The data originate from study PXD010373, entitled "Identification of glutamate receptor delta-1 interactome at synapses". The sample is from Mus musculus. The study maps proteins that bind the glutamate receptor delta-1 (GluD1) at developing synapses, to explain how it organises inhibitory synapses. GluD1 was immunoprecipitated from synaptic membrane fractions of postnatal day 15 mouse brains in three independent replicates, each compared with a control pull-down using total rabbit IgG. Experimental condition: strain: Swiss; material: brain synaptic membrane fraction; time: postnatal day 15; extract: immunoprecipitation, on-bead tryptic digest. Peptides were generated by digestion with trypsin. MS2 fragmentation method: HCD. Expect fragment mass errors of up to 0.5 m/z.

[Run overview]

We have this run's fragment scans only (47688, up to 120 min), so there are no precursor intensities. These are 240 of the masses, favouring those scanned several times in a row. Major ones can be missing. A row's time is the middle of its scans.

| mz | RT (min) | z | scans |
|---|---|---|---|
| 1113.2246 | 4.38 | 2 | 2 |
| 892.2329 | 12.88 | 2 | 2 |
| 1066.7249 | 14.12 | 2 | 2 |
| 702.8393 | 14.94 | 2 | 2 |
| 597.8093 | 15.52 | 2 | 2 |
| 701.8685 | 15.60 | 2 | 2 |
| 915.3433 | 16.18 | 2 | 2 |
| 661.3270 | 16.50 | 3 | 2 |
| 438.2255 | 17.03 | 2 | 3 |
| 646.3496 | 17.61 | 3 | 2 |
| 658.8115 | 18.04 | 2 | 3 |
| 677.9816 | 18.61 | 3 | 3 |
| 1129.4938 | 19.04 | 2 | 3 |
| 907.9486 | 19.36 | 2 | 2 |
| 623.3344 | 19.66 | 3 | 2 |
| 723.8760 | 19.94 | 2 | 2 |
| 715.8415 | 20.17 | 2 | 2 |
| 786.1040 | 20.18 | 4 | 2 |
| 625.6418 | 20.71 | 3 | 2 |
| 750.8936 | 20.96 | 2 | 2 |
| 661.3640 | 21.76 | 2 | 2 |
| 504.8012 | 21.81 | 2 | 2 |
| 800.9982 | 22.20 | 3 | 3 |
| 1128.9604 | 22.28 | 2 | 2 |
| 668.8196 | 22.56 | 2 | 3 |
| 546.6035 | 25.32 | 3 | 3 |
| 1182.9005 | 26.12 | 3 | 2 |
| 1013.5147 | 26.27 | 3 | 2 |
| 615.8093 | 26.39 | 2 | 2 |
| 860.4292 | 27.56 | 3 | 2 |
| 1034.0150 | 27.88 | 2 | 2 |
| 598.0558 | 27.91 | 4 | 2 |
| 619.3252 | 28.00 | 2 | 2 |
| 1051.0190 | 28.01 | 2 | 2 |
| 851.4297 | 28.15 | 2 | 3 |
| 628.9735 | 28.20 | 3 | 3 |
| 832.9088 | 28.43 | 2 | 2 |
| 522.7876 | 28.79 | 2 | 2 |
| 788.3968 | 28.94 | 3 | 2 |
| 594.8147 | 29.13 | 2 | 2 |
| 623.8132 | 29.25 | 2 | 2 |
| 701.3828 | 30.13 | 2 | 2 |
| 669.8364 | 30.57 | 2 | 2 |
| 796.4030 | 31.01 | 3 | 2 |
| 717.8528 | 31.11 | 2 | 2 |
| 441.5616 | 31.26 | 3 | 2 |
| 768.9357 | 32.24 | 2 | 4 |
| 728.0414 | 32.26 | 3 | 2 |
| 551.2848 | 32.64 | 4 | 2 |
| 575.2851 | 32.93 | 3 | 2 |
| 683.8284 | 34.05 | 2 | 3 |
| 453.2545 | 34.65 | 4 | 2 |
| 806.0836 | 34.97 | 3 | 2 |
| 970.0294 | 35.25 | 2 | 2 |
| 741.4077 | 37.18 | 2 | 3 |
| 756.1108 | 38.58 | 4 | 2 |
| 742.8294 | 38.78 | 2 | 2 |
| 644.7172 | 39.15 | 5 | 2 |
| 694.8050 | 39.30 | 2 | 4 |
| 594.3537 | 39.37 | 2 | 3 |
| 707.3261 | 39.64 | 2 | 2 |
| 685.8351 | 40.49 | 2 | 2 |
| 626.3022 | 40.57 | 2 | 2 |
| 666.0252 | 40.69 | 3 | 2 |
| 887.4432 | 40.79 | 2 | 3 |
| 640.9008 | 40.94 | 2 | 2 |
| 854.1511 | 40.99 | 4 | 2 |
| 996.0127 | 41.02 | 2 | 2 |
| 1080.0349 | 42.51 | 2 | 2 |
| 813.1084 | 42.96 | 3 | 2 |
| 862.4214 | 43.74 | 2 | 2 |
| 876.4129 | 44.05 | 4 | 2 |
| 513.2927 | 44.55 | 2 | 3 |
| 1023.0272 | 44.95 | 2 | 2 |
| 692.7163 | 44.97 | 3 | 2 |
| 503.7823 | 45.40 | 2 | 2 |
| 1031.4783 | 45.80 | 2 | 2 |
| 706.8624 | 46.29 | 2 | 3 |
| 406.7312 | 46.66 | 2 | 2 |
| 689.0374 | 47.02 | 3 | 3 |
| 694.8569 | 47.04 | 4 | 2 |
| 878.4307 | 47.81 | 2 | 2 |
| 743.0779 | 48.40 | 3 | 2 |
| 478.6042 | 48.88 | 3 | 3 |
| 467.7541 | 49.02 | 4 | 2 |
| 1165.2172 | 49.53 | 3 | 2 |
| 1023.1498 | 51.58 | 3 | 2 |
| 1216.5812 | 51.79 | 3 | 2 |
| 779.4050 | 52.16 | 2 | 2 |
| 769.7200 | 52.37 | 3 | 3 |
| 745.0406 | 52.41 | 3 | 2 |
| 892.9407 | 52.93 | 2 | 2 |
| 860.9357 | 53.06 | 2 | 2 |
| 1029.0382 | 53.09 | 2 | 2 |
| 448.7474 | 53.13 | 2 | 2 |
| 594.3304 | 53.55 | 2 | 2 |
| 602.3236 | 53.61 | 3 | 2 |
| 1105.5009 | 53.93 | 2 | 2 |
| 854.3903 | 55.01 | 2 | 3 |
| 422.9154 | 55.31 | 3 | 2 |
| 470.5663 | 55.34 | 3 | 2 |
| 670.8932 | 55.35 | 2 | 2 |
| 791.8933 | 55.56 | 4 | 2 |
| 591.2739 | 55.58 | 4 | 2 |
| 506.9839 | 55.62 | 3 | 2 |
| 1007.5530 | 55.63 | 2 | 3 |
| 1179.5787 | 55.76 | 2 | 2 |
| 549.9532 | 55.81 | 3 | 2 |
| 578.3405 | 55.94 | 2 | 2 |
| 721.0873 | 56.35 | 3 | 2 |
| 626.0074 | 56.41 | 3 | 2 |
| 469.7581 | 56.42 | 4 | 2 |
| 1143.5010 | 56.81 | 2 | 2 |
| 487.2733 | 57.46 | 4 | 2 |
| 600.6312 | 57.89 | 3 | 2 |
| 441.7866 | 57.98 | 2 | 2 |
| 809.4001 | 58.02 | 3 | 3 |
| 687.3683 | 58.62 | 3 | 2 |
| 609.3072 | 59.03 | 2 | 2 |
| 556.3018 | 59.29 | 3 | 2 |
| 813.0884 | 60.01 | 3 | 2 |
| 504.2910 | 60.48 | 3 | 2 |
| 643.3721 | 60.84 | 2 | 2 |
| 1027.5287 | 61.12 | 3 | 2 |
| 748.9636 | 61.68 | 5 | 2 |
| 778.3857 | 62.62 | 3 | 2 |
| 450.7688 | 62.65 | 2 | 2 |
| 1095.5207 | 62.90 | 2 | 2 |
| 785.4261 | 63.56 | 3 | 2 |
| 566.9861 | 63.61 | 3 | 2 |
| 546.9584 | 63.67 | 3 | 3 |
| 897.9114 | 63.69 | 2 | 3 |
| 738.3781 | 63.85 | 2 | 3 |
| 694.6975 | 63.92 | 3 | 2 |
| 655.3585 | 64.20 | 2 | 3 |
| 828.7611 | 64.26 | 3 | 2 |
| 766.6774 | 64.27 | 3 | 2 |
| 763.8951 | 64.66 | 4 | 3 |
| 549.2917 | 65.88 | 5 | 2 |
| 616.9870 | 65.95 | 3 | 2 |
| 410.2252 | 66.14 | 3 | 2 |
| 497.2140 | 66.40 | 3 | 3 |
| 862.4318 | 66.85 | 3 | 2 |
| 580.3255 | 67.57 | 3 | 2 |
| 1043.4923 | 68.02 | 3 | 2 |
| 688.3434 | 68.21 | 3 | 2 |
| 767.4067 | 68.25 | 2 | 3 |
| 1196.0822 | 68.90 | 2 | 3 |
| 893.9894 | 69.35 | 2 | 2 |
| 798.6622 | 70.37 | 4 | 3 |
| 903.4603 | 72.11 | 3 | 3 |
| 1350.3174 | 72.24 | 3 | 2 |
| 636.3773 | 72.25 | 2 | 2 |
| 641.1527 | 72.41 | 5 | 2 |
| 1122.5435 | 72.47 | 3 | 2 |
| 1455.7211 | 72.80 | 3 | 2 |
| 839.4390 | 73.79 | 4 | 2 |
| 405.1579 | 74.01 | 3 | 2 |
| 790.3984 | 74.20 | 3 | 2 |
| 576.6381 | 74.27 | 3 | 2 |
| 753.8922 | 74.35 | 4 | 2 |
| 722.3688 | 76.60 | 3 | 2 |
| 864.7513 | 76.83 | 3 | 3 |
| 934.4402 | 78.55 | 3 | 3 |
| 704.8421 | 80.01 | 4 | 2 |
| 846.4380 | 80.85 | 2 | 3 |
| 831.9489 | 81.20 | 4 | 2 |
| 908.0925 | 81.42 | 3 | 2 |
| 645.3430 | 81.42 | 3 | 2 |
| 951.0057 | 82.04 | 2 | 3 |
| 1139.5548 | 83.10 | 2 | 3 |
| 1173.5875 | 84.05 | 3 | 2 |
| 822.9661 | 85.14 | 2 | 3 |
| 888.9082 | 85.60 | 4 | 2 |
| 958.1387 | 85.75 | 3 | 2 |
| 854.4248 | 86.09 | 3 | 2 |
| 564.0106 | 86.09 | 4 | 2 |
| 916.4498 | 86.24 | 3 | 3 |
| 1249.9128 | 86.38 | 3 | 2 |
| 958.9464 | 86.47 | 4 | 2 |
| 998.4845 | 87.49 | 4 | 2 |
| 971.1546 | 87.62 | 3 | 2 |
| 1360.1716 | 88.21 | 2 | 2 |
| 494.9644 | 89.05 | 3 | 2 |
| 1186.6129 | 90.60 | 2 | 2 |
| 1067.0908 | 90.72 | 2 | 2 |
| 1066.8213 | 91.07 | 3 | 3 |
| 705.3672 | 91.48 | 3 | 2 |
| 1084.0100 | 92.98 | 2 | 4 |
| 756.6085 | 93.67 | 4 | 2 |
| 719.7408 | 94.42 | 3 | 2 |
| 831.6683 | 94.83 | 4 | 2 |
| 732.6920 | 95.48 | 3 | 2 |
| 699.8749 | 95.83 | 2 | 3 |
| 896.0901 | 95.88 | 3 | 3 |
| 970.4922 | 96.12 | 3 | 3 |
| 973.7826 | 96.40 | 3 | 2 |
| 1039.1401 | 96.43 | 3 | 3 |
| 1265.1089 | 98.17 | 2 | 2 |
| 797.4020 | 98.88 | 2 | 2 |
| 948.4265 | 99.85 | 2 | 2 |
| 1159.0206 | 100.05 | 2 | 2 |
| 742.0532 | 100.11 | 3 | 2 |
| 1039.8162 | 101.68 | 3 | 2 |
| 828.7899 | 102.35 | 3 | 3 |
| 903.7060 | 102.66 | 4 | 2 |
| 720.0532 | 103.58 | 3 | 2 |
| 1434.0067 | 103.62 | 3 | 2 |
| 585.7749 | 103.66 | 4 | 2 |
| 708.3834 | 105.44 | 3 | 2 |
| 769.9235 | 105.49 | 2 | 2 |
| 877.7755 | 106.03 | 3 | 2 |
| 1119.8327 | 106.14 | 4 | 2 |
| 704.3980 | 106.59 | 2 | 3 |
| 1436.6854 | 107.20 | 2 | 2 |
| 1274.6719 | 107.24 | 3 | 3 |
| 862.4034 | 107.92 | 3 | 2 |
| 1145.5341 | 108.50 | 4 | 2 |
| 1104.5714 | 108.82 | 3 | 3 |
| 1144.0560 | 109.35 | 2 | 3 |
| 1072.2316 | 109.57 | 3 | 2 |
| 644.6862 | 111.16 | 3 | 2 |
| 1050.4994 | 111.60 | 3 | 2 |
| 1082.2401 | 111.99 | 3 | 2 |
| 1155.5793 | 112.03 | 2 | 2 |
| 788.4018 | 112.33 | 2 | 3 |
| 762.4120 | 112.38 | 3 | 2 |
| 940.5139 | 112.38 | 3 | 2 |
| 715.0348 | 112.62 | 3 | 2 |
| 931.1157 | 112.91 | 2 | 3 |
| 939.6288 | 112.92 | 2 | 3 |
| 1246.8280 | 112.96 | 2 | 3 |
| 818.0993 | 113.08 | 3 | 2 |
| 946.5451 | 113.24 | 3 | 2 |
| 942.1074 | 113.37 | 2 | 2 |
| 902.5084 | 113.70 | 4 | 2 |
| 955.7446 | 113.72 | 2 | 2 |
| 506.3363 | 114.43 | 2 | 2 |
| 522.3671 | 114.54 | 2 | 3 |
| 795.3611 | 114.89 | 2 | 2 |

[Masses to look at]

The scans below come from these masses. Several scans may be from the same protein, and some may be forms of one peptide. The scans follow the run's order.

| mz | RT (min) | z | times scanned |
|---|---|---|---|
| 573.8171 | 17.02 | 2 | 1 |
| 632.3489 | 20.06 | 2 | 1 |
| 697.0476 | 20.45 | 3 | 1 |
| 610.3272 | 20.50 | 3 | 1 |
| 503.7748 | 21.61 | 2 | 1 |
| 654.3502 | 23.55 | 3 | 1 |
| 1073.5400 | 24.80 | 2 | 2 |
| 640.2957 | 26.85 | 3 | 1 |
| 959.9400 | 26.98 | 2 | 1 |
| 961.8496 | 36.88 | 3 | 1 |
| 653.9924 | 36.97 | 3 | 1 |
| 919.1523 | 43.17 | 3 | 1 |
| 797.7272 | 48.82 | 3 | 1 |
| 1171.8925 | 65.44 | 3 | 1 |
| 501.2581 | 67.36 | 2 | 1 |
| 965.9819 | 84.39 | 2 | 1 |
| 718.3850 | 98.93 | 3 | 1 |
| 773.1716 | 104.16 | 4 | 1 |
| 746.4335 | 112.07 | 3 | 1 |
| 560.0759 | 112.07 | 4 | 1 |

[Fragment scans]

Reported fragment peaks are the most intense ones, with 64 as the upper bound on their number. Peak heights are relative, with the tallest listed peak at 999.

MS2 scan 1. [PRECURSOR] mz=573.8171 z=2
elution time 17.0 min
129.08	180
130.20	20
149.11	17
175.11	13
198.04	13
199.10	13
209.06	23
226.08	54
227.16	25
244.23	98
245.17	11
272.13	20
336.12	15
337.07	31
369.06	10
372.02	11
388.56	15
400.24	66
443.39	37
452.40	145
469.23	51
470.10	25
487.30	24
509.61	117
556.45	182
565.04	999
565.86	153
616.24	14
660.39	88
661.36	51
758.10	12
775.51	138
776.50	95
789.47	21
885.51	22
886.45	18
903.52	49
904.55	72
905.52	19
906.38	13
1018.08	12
Leading candidate: ENKDFIRPK, 99%
From: Serine/threonine-protein kinase DCLK1 (Dclk1, Q9JLM8)
Ions assigned:
400.24 → y3
660.39 → y5
775.51 → y6
509.61 → y8²⁺
487.30 → b4
129.08 → y1-H2O
226.08 → b2-H2O
469.23 → b4-H2O
244.23 → y2 or b2
452.40 → y7²⁺ or b7²⁺
565.04 → p-H2O²⁺

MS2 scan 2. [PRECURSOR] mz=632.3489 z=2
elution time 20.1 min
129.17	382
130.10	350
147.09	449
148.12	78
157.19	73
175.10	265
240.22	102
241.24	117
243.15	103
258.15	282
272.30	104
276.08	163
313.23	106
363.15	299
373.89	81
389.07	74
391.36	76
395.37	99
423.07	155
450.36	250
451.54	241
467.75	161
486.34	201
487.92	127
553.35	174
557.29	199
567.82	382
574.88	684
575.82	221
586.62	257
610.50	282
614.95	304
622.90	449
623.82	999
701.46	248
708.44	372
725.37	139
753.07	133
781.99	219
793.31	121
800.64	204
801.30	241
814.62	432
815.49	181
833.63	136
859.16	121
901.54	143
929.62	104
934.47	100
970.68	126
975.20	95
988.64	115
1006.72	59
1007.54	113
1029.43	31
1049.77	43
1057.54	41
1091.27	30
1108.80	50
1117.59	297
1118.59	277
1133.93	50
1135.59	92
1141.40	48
Leading candidate: TRTLQTLSSEK, 98%
From: Serine/threonine-protein kinase DCLK1 (Dclk1, Q9JLM8)
Ions assigned:
147.09 → y1
276.08 → y2
363.15 → y3
450.36 → y4
1006.72 → y9
258.15 → b2
701.46 → b6
814.62 → b7
901.54 → b8
988.64 → b9
1117.59 → b10
129.17 → y1-H2O
240.22 → b2-H2O
241.24 → b2-NH3
623.82 → p-H2O²⁺
815.49 → b7 M+1

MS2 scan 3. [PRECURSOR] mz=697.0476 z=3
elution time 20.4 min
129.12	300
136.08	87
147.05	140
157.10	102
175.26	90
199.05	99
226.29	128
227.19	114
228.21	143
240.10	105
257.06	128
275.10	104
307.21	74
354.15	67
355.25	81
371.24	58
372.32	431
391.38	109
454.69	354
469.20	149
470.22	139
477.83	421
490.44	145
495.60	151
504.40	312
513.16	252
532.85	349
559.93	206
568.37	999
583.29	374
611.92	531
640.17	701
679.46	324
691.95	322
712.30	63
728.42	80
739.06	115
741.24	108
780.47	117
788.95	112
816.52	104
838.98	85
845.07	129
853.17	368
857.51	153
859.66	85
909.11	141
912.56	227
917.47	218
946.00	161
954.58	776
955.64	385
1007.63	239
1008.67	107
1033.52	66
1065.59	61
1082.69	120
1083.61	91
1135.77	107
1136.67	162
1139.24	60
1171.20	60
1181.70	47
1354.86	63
Leading candidate: KQKPPEAEVQPEDGALPKK, 99%
From: A-kinase anchor protein 5 (Akap5, D3YVF0)
Ions assigned:
147.05 → y1
275.10 → y2
372.32 → y3
307.21 → y6²⁺
728.42 → y7
857.51 → y8
954.58 → y9
477.83 → y9²⁺
1082.69 → y10
1181.70 → y11
853.17 → y16²⁺
917.47 → y17²⁺
611.92 → y17³⁺
1007.63 → b9
504.40 → b9²⁺
1135.77 → b10
568.37 → b10²⁺
739.06 → b13²⁺
859.66 → b16²⁺
354.15 → y3-H2O
1065.59 → y10-NH3
240.10 → b2-NH3
495.60 → b9-H2O²⁺
129.12 → y1-H2O or b2²⁺
257.06 → b2 or y2-H2O
454.69 → b12³⁺ or b8²⁺
955.64 → y9 M+1
1008.67 → b9 M+1
1083.61 → y10 M+1

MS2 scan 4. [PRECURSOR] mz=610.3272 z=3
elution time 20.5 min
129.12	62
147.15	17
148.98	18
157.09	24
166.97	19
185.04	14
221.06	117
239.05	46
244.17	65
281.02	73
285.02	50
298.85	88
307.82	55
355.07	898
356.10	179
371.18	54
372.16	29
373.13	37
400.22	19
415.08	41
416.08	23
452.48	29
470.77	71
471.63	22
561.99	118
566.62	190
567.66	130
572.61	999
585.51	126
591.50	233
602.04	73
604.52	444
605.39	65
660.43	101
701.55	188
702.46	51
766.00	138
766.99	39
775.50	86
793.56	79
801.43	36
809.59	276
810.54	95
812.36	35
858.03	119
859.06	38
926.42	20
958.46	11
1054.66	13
Leading candidate: GGPSEVRENKDFIRPK, 99%
From: Serine/threonine-protein kinase DCLK1 (Dclk1, Q9JLM8)
Ions assigned:
147.15 → y1
244.17 → y2
660.43 → y5
775.50 → y6
452.48 → y7²⁺
701.55 → y11²⁺
766.00 → y12²⁺
809.59 → y13²⁺
858.03 → y14²⁺
572.61 → y14³⁺
591.50 → y15³⁺
812.36 → b8
926.42 → b9
1054.66 → b10
585.51 → b11²⁺
793.56 → b14²⁺
561.99 → b15³⁺
129.12 → y1-H2O
281.02 → b4-H2O
604.52 → p-H2O³⁺

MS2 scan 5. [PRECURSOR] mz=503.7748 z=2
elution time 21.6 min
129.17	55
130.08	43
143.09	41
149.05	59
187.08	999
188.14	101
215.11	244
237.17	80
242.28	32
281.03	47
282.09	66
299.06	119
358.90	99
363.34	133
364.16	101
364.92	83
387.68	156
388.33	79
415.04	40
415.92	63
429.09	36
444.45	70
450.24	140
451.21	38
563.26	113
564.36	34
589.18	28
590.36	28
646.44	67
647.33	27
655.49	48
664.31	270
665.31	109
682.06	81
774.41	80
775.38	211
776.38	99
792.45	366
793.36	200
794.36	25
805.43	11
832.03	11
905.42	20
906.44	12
Leading candidate: TLQTLSSEK, 99%
From: Serine/threonine-protein kinase DCLK1 (Dclk1, Q9JLM8)
Ions assigned:
363.34 → y3
450.24 → y4
563.26 → y5
282.09 → y5²⁺
664.31 → y6
792.45 → y7
905.42 → y8
215.11 → b2
129.17 → y1-H2O
646.44 → y6-H2O
774.41 → y7-H2O
775.38 → y7-NH3
387.68 → y7-H2O²⁺
187.08 → a2
451.21 → y4 M+1
564.36 → y5 M+1
665.31 → y6 M+1
776.38 → y7-NH3 M+1
793.36 → y7 M+1
906.44 → y8 M+1

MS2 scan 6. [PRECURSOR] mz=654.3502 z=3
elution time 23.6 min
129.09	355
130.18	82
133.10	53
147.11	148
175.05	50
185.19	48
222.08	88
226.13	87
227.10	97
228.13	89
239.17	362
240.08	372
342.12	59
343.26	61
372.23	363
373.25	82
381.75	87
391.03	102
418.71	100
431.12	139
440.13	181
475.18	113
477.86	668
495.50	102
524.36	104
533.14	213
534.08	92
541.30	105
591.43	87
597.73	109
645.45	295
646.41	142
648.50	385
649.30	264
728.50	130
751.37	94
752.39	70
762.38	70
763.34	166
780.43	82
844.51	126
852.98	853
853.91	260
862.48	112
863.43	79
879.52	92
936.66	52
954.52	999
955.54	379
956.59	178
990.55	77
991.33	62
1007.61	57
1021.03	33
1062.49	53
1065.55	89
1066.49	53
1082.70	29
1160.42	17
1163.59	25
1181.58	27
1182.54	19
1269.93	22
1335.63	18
Against scan 3, this peptide measures about 128.09 Da lighter. The peaks in common include scan 3's y1, y3, y7, y9, y9²⁺, y10, y11 and y16²⁺. Shifted by that mass, divided by the ion's charge: that scan's b9 to 879.52 (b8 here), b9²⁺ to 440.13 (b8²⁺ here), b10 to 1007.61 (b9 here).
Leading candidate: QKPPEAEVQPEDGALPKK, 90%
From: A-kinase anchor protein 5 (Akap5, D3YVF0)
Ions assigned:
147.11 → y1
372.23 → y3
728.50 → y7
954.52 → y9
477.86 → y9²⁺
1082.70 → y10
1181.58 → y11
591.43 → y11²⁺
852.98 → y16²⁺
226.13 → b4²⁺
780.43 → b7
391.03 → b7²⁺
879.52 → b8
440.13 → b8²⁺
1007.61 → b9
936.66 → y9-H2O
1065.55 → y10-NH3
1163.59 → y11-H2O
239.17 → b2-H2O
240.08 → b2-NH3
762.38 → b7-H2O
763.34 → b7-NH3
862.48 → b8-NH3
990.55 → b9-NH3
495.50 → b9-H2O²⁺
129.09 → b2²⁺ or y1-H2O
648.50 → p-H2O³⁺
373.25 → y3 M+1
863.43 → b8-NH3 M+1
955.54 → y9 M+1
1066.49 → y10-NH3 M+1
1182.54 → y11 M+1

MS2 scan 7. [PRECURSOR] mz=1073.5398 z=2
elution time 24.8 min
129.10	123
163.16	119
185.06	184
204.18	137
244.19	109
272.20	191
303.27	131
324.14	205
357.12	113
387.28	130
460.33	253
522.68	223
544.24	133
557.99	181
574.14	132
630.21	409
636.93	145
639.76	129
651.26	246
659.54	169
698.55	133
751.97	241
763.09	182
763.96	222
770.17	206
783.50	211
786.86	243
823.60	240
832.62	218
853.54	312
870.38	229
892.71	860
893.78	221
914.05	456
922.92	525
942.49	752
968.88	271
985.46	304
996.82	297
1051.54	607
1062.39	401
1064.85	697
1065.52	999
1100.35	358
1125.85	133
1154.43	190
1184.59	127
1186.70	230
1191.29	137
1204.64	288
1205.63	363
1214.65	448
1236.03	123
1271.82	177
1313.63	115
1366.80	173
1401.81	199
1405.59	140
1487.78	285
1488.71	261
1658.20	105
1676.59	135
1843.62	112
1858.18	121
Leading candidate: SKSPASTSSVNGTPGSQLSTPR, 90%
From: Serine/threonine-protein kinase DCLK1 (Dclk1, Q9JLM8)
Ions assigned:
272.20 → y2
460.33 → y4
942.49 → y9
1214.65 → y12
1313.63 → y13
1487.78 → y15
922.92 → y19²⁺
303.27 → b3
659.54 → b7
1204.64 → b13
1186.70 → b13-H2O
1064.85 → p-H2O²⁺
1065.52 → p-NH3²⁺
1488.71 → y15 M+1

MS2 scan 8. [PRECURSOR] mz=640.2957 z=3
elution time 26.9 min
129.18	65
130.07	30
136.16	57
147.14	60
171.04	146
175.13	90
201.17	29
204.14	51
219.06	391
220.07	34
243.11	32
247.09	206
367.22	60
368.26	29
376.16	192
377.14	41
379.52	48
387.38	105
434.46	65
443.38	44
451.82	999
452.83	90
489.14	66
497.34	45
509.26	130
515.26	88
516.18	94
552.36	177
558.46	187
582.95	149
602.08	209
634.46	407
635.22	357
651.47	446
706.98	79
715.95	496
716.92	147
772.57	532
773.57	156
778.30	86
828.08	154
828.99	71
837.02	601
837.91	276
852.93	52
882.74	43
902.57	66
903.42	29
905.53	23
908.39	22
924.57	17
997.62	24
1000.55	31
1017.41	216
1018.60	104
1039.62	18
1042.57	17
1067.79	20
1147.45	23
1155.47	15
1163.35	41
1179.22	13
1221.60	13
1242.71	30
Leading candidate: DMELEHFDERDKAQR, 99%
From: Serine/threonine-protein kinase DCLK1 (Dclk1, Q9JLM8)
Ions assigned:
175.13 → y1
387.38 → y6²⁺
582.95 → y9²⁺
651.47 → y10²⁺
715.95 → y11²⁺
772.57 → y12²⁺
837.02 → y13²⁺
558.46 → y13³⁺
602.08 → y14³⁺
247.09 → b2
376.16 → b3
489.14 → b4
1017.41 → b8
516.18 → b12³⁺
1000.55 → y8-NH3
706.98 → y11-H2O²⁺
828.08 → y13-H2O²⁺
219.06 → a2
451.82 → b7²⁺ or y7²⁺
509.26 → b8²⁺ or y8²⁺
634.46 → p-H2O³⁺
377.14 → b3 M+1
1018.60 → b8 M+1

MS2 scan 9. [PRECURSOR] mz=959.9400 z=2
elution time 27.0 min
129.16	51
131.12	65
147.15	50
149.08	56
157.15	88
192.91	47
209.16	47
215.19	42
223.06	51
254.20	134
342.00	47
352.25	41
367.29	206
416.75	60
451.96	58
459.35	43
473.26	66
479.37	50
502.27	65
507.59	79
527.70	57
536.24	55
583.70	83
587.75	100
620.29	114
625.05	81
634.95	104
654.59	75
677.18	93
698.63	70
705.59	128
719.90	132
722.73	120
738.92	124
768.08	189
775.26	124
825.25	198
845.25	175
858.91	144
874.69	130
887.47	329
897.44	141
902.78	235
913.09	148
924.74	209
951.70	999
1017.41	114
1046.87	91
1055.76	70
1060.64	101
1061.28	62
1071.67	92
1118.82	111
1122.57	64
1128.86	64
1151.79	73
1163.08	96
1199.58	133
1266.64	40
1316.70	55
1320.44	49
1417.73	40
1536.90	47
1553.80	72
Leading candidate: DMELEHFDERDKAQR, 60%
From: Serine/threonine-protein kinase DCLK1 (Dclk1, Q9JLM8), if the peptide is right
Ions assigned:
502.27 → y4
1417.73 → b11
157.15 → y1-H2O
902.78 → y7 or y14²⁺
1017.41 → b8 or y8

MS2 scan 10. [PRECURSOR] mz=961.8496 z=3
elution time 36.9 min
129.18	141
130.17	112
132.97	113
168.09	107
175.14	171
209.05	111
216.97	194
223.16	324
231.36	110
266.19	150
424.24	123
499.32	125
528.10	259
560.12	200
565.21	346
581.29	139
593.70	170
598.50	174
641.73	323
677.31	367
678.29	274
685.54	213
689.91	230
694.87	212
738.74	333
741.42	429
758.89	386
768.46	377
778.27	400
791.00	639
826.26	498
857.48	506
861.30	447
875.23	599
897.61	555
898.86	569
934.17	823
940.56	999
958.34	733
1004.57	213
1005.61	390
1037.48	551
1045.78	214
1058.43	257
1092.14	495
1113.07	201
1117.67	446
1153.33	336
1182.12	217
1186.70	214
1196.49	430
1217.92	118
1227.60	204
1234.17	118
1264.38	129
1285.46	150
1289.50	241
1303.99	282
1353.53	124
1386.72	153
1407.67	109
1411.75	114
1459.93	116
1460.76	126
Leading candidate: KHFNTGPKPSSTAAGVSVIATTALDKER, 90%
From: Serine/threonine-protein kinase DCLK1 (Dclk1, Q9JLM8)
Ions assigned:
175.14 → y1
216.97 → y3²⁺
1004.57 → y9
1117.67 → y10
1459.93 → y14
266.19 → b2
685.54 → b6
641.73 → b12²⁺
1353.53 → b13
677.31 → b13²⁺
741.42 → b15²⁺
791.00 → b16²⁺
940.56 → b19²⁺
1113.07 → b23²⁺
1217.92 → b25-H2O²⁺
499.32 → a4
1460.76 → y14 M+1

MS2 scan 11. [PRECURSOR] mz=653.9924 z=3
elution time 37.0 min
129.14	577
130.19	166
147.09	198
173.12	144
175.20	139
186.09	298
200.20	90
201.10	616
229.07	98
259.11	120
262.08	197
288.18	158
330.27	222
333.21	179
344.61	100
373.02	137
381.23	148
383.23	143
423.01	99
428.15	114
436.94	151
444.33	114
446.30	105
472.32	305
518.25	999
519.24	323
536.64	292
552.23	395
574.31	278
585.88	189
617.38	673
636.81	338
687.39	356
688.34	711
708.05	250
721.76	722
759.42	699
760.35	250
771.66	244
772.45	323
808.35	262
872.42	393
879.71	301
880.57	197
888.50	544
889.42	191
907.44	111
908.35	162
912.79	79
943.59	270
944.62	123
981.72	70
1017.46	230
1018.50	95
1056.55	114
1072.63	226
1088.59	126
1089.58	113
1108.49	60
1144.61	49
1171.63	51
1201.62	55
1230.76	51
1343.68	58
Leading candidate: KSGETALGQAEEAAVGQADK, 99%
From: A-kinase anchor protein 5 (Akap5, D3YVF0)
Ions assigned:
147.09 → y1
262.08 → y2
333.21 → y3
518.25 → y5
617.38 → y6
688.34 → y7
759.42 → y8
888.50 → y9
1017.46 → y10
1088.59 → y11
574.31 → b6
687.39 → b7
373.02 → b8²⁺
872.42 → b9
436.94 → b9²⁺
943.59 → b10
472.32 → b10²⁺
1072.63 → b11
1201.62 → b12
636.81 → b13²⁺
1343.68 → b14
721.76 → b15²⁺
129.14 → y1-H2O
444.33 → y4-NH3
344.61 → y7²⁺ or b7²⁺
907.44 → b19²⁺ or y19-H2O²⁺
519.24 → y5 M+1
760.35 → y8 M+1
889.42 → y9 M+1
944.62 → b10 M+1
1018.50 → y10 M+1

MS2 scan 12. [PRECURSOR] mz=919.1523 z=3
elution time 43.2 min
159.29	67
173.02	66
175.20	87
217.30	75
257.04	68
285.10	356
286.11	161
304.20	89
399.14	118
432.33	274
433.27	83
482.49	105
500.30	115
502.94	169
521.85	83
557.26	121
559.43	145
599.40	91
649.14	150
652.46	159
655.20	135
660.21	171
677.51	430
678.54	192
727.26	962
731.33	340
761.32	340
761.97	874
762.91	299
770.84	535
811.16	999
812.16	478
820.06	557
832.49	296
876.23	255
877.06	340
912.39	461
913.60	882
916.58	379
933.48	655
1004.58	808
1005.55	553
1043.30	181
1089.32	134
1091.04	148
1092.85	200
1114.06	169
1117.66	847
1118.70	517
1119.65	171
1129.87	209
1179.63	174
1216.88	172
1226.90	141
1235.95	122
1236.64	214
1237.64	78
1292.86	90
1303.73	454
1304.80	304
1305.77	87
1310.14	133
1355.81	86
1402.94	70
Compared with scan 10, this peptide measures about 128.09 Da lighter. Recurring here: scan 10's y1, y9 and y10. Shifted by that mass, divided by the ion's charge: scan 10's b6 to 557.26 (b5 here), b15²⁺ to 677.51 (b14²⁺ here), b16²⁺ to 727.26 (b15²⁺ here).
Leading candidate: HFNTGPKPSSTAAGVSVIATTALDKER, 99%
From: Serine/threonine-protein kinase DCLK1 (Dclk1, Q9JLM8)
Ions assigned:
175.20 → y1
304.20 → y2
432.33 → y3
731.33 → y6
832.49 → y7
933.48 → y8
1004.58 → y9
502.94 → y9²⁺
1117.66 → y10
559.43 → y10²⁺
1303.73 → y12
652.46 → y12²⁺
1402.94 → y13
1179.63 → y24²⁺
1236.64 → y25²⁺
1310.14 → y26²⁺
285.10 → b2
399.14 → b3
500.30 → b4
557.26 → b5
649.14 → b13²⁺
677.51 → b14²⁺
727.26 → b15²⁺
770.84 → b16²⁺
820.06 → b17²⁺
912.39 → b19²⁺
1226.90 → b25²⁺
811.16 → b17-H2O²⁺
257.04 → a2
433.27 → y3 M+1
1005.55 → y9 M+1
1118.70 → y10 M+1
1304.80 → y12 M+1

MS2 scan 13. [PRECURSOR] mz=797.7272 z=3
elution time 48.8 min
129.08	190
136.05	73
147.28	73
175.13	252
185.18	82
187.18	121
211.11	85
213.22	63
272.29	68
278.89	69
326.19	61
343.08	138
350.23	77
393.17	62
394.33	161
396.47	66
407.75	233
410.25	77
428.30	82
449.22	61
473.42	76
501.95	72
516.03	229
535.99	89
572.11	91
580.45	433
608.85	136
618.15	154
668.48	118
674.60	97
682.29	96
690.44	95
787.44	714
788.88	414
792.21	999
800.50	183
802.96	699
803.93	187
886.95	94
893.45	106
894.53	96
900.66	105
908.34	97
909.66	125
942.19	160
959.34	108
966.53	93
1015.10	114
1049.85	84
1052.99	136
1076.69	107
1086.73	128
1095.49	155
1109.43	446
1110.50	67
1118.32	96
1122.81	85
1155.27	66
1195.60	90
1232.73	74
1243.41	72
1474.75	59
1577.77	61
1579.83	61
Leading candidate: GWRREESEEGFQIPATITER, 99%
From: Serine/threonine-protein kinase DCLK1 (Dclk1, Q9JLM8)
Ions assigned:
175.13 → y1
690.44 → y6
787.44 → y7
394.33 → y7²⁺
900.66 → y8
1232.73 → y11
1577.77 → y14
278.89 → b4²⁺
343.08 → b5²⁺
407.75 → b6²⁺
516.03 → b8²⁺
580.45 → b9²⁺
608.85 → b10²⁺
682.29 → b11²⁺
802.96 → b13²⁺
886.95 → b15²⁺
1109.43 → b19²⁺
909.66 → y16-H2O²⁺
1474.75 → b12-NH3

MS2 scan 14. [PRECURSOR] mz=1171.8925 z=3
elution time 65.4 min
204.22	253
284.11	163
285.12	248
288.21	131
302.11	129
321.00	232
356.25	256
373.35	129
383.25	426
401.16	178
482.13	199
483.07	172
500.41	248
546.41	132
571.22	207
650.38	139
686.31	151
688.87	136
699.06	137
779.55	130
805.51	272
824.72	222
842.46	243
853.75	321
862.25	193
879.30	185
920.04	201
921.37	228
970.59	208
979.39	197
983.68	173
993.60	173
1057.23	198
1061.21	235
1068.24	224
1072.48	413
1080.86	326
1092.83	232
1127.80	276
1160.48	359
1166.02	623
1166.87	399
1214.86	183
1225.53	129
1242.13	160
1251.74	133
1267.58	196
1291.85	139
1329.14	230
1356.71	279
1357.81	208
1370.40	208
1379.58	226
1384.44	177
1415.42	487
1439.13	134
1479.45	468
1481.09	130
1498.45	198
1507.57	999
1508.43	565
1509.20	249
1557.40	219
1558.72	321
Leading candidate: EATVVGQAEEATVDRAEEATVGQAEEATVGHTEK picked at isotope +1, 45% or EATVVGQAEEATVDRAEEATVGQ[Deamidated]AEEATVGHTEK, 25% or EATVVGQ[Deamidated]AEEATVDRAEEATVGQAEEATVGHTEK, 5%
From: A-kinase anchor protein 5 (Akap5, D3YVF0), if the peptide is right
Ions assigned for the first candidate:
571.22 → y5
842.46 → y8
650.38 → y12²⁺
1356.71 → y13
1057.23 → y20²⁺
1214.86 → y23²⁺
1379.58 → y26²⁺
920.04 → y26³⁺
1507.57 → y29²⁺
302.11 → b3
401.16 → b4
500.41 → b5
1370.40 → y26-H2O²⁺
1498.45 → y29-H2O²⁺
284.11 → b3-H2O
383.25 → b4-H2O
1267.58 → b13-H2O
879.30 → y17²⁺ or b17²⁺
979.39 → y19²⁺ or b19²⁺
1166.02 → p-H2O³⁺
1357.81 → y13 M+1

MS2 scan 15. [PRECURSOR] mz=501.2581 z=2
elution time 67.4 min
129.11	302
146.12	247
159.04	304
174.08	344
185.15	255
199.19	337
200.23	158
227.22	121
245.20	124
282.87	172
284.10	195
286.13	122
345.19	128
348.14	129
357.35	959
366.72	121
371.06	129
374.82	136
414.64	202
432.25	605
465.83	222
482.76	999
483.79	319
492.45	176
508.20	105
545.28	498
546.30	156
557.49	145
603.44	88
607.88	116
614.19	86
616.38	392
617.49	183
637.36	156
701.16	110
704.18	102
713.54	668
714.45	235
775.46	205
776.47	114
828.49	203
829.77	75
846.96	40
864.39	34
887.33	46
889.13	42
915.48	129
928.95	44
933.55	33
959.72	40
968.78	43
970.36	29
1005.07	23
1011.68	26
Leading candidate: [Acetyl]-MDPALSAVR, 99%
From: Telomere length regulation protein TEL2 homolog (mKIAA0683, Q6ZQ70)
Ions assigned:
345.19 → y3
432.25 → y4
545.28 → y5
616.38 → y6
713.54 → y7
357.35 → y7²⁺
828.49 → y8
174.08 → b1
146.12 → a1
492.45 → p-H2O²⁺
546.30 → y5 M+1
617.49 → y6 M+1
714.45 → y7 M+1

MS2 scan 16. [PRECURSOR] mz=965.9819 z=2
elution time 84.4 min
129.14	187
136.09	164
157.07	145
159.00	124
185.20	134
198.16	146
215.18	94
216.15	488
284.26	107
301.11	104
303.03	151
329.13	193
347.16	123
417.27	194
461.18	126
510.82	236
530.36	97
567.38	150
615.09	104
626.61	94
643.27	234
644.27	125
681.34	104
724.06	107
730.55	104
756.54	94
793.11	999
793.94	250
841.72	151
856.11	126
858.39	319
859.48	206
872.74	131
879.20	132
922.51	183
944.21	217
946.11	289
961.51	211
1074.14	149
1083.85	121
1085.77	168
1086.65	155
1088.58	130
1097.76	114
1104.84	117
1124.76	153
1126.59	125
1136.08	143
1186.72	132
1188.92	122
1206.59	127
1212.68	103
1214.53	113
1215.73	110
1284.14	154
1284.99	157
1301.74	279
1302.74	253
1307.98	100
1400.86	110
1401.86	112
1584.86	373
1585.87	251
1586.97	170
Leading candidate: NTMPSVSEDVDLLLNQR, 99%
From: Myocyte-specific enhancer factor 2C (Mef2c, Q8CFN5)
Ions assigned:
417.27 → y3
530.36 → y4
756.54 → y6
1085.77 → y9
1214.53 → y10
1301.74 → y11
1400.86 → y12
1584.86 → y14
793.11 → y14²⁺
858.39 → y15²⁺
216.15 → b2
347.16 → b3
961.51 → b9
157.07 → y1-H2O
198.16 → b2-H2O
329.13 → b3-H2O
1302.74 → y11 M+1
1585.87 → y14 M+1

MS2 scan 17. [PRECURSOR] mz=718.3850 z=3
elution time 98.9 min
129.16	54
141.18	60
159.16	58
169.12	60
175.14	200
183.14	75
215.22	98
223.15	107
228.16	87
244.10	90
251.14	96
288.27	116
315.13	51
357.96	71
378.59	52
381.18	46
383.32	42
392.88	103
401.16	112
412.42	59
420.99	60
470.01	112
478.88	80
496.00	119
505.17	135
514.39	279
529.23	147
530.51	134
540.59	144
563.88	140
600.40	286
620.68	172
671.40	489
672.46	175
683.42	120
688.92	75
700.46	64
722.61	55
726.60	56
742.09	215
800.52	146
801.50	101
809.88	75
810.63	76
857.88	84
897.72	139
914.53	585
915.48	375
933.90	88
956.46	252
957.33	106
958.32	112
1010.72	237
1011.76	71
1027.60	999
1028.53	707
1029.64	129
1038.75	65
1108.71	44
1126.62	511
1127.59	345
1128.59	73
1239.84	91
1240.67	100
Leading candidate: HILGFDTGDAVLNEAAQILR, 99%
From: RNA transcription, translation and transport factor protein (RTRAF, Q9CQE8)
Ions assigned:
175.14 → y1
288.27 → y2
529.23 → y4
600.40 → y5
671.40 → y6
800.52 → y7
914.53 → y8
1027.60 → y9
1126.62 → y10
251.14 → b2
683.42 → b6
392.88 → b7²⁺
956.46 → b9
478.88 → b9²⁺
620.68 → b12²⁺
742.09 → b14²⁺
933.90 → b18²⁺
383.32 → y3-H2O
223.15 → a2
401.16 → y3 or y7²⁺
514.39 → b10²⁺ or y9²⁺
563.88 → y10²⁺ or b11²⁺
672.46 → y6 M+1
915.48 → y8 M+1
957.33 → b9 M+1
1028.53 → y9 M+1
1127.59 → y10 M+1

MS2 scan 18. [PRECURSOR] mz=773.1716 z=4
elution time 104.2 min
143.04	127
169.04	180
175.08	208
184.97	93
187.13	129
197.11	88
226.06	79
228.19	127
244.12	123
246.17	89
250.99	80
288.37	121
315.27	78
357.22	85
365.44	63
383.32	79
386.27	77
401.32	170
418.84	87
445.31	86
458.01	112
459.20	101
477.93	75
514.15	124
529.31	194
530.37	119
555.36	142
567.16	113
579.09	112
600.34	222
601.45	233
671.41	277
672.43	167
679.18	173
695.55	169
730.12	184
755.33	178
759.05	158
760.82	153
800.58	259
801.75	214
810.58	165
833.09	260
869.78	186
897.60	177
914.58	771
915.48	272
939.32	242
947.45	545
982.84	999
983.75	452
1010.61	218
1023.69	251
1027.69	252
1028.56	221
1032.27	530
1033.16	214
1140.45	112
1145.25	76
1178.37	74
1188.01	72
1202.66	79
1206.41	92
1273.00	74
Against scan 17, this peptide measures about 936.52 Da heavier. The peaks in common include scan 17's y1, y4, y5, y6, y7, y8 and y9. Shifted by that mass, divided by the ion's charge: that scan's b9²⁺ to 947.45 (b18²⁺ here).
Leading candidate: EGLPVALEKHILGFDTGDAVLNEAAQILR, 99%
From: RNA transcription, translation and transport factor protein (RTRAF, Q9CQE8)
Ions assigned:
175.08 → y1
401.32 → y3
529.31 → y4
600.34 → y5
671.41 → y6
800.58 → y7
914.58 → y8
1027.69 → y9
187.13 → b2
567.16 → b6
810.58 → b15²⁺
947.45 → b18²⁺
982.84 → b19²⁺
1032.27 → b20²⁺
383.32 → y3-H2O
169.04 → b2-H2O
915.48 → y8 M+1

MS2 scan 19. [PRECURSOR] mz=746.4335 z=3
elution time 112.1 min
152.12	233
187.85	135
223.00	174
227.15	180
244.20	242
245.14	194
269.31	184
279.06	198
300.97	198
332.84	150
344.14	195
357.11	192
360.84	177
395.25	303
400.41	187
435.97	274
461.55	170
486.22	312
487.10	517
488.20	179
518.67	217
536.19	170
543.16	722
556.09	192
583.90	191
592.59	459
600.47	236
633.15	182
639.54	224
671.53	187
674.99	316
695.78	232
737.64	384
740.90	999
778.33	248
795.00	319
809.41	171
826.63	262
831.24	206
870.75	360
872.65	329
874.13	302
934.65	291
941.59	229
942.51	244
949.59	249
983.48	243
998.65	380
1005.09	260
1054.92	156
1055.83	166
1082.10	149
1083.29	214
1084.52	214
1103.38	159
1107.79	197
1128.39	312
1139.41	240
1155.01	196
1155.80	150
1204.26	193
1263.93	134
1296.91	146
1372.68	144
Leading candidate: QRMDILDVLVLAAQALSRPK, 99%
From: Telomere length regulation protein TEL2 homolog (mKIAA0683, Q6ZQ70)
Ions assigned:
244.20 → y2
400.41 → y3
600.47 → y5
300.97 → y5²⁺
671.53 → y6
870.75 → y8
435.97 → y8²⁺
941.59 → y9
872.65 → b7
486.22 → b8²⁺
543.16 → b9²⁺
592.59 → b10²⁺
1296.91 → b11
227.15 → y2-NH3

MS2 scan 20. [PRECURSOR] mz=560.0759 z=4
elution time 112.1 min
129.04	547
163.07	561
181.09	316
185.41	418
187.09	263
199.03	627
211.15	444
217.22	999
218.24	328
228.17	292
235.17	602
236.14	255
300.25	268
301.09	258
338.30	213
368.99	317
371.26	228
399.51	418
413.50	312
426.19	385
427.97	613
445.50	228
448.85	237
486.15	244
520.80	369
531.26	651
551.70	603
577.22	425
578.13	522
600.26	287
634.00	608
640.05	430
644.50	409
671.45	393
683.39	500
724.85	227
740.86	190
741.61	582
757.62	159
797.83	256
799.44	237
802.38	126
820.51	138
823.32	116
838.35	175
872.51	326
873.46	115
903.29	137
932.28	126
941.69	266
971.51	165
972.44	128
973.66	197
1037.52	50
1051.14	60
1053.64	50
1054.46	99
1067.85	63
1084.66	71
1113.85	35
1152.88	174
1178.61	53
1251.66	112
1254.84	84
The same neutral mass as scan 19, at another charge and at about the same time. The peaks in common include that scan's b7, b8²⁺, y5, y6 and y9.
Leading candidate: QRMDILDVLVLAAQALSRPK, 95%
From: Telomere length regulation protein TEL2 homolog (mKIAA0683, Q6ZQ70)
Ions assigned:
600.26 → y5
671.45 → y6
799.44 → y7
941.69 → y9
577.22 → y11²⁺
634.00 → y12²⁺
683.39 → y13²⁺
740.86 → y14²⁺
797.83 → y15²⁺
531.26 → b4
644.50 → b5
757.62 → b6
872.51 → b7
971.51 → b8
486.15 → b8²⁺
1084.66 → b9
640.05 → b11-H2O²⁺
873.46 → b7 M+1
972.44 → b8 M+1

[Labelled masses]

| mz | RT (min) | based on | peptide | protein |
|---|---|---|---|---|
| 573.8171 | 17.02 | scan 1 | ENKDFIRPK | Dclk1 |
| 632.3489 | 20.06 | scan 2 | TRTLQTLSSEK | Dclk1 |
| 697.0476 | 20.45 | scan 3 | KQKPPEAEVQPEDGALPKK | Akap5 |
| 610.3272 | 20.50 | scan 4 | GGPSEVRENKDFIRPK | Dclk1 |
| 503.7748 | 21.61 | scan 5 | TLQTLSSEK | Dclk1 |
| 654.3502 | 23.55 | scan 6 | QKPPEAEVQPEDGALPKK | Akap5 |
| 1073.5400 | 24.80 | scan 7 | SKSPASTSSVNGTPGSQLSTPR | Dclk1 |
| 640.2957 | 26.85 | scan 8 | DMELEHFDERDKAQR | Dclk1 |
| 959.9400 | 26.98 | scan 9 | DMELEHFDERDKAQR (uncertain) | Dclk1, if the peptide is right |
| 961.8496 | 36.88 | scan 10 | KHFNTGPKPSSTAAGVSVIATTALDKER | Dclk1 |
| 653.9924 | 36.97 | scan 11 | KSGETALGQAEEAAVGQADK | Akap5 |
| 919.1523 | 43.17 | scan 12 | HFNTGPKPSSTAAGVSVIATTALDKER | Dclk1 |
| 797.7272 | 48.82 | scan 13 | GWRREESEEGFQIPATITER | Dclk1 |
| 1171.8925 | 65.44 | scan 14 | EATVVGQAEEATVDRAEEATVGQAEEATVGHTEK picked at isotope +1 (only a guess) | Akap5, if the peptide is right |
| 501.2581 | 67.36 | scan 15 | [Acetyl]-MDPALSAVR | Telomere length regulation protein TEL2 homolog (Q6ZQ70) |
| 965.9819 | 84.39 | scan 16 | NTMPSVSEDVDLLLNQR | Mef2c |
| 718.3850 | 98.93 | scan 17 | HILGFDTGDAVLNEAAQILR | RTRAF |
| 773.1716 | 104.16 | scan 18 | EGLPVALEKHILGFDTGDAVLNEAAQILR | RTRAF |
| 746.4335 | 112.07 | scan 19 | QRMDILDVLVLAAQALSRPK | Telomere length regulation protein TEL2 homolog (Q6ZQ70) |
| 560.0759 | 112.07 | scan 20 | QRMDILDVLVLAAQALSRPK | Telomere length regulation protein TEL2 homolog (Q6ZQ70) |

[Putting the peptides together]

- Scans 1, 2, 4, 5, 7, 8, 10, 12 and 13: 9 peptides of Serine/threonine-protein kinase DCLK1 (Dclk1, Q9JLM8). These scans cover residues 6-20, 44-54, 171-186, 305-326, 386-405 and 683-710 of its 756 residues. Scan 9 may belong here too.
- Scans 3, 6 and 11: 3 peptides of A-kinase anchor protein 5 (Akap5, D3YVF0). These scans cover residues 95-113 and 298-317 of its 745 residues. Scan 14 may belong here too.
- Scans 15, 19 and 20: 2 peptides of Telomere length regulation protein TEL2 homolog (mKIAA0683, Q6ZQ70). These scans cover residues 8-16 and 546-565 of its 647 residues.
- Scans 17 and 18: 2 peptides of RNA transcription, translation and transport factor protein (RTRAF, Q9CQE8). These scans cover residues 177-205 of its 244 residues.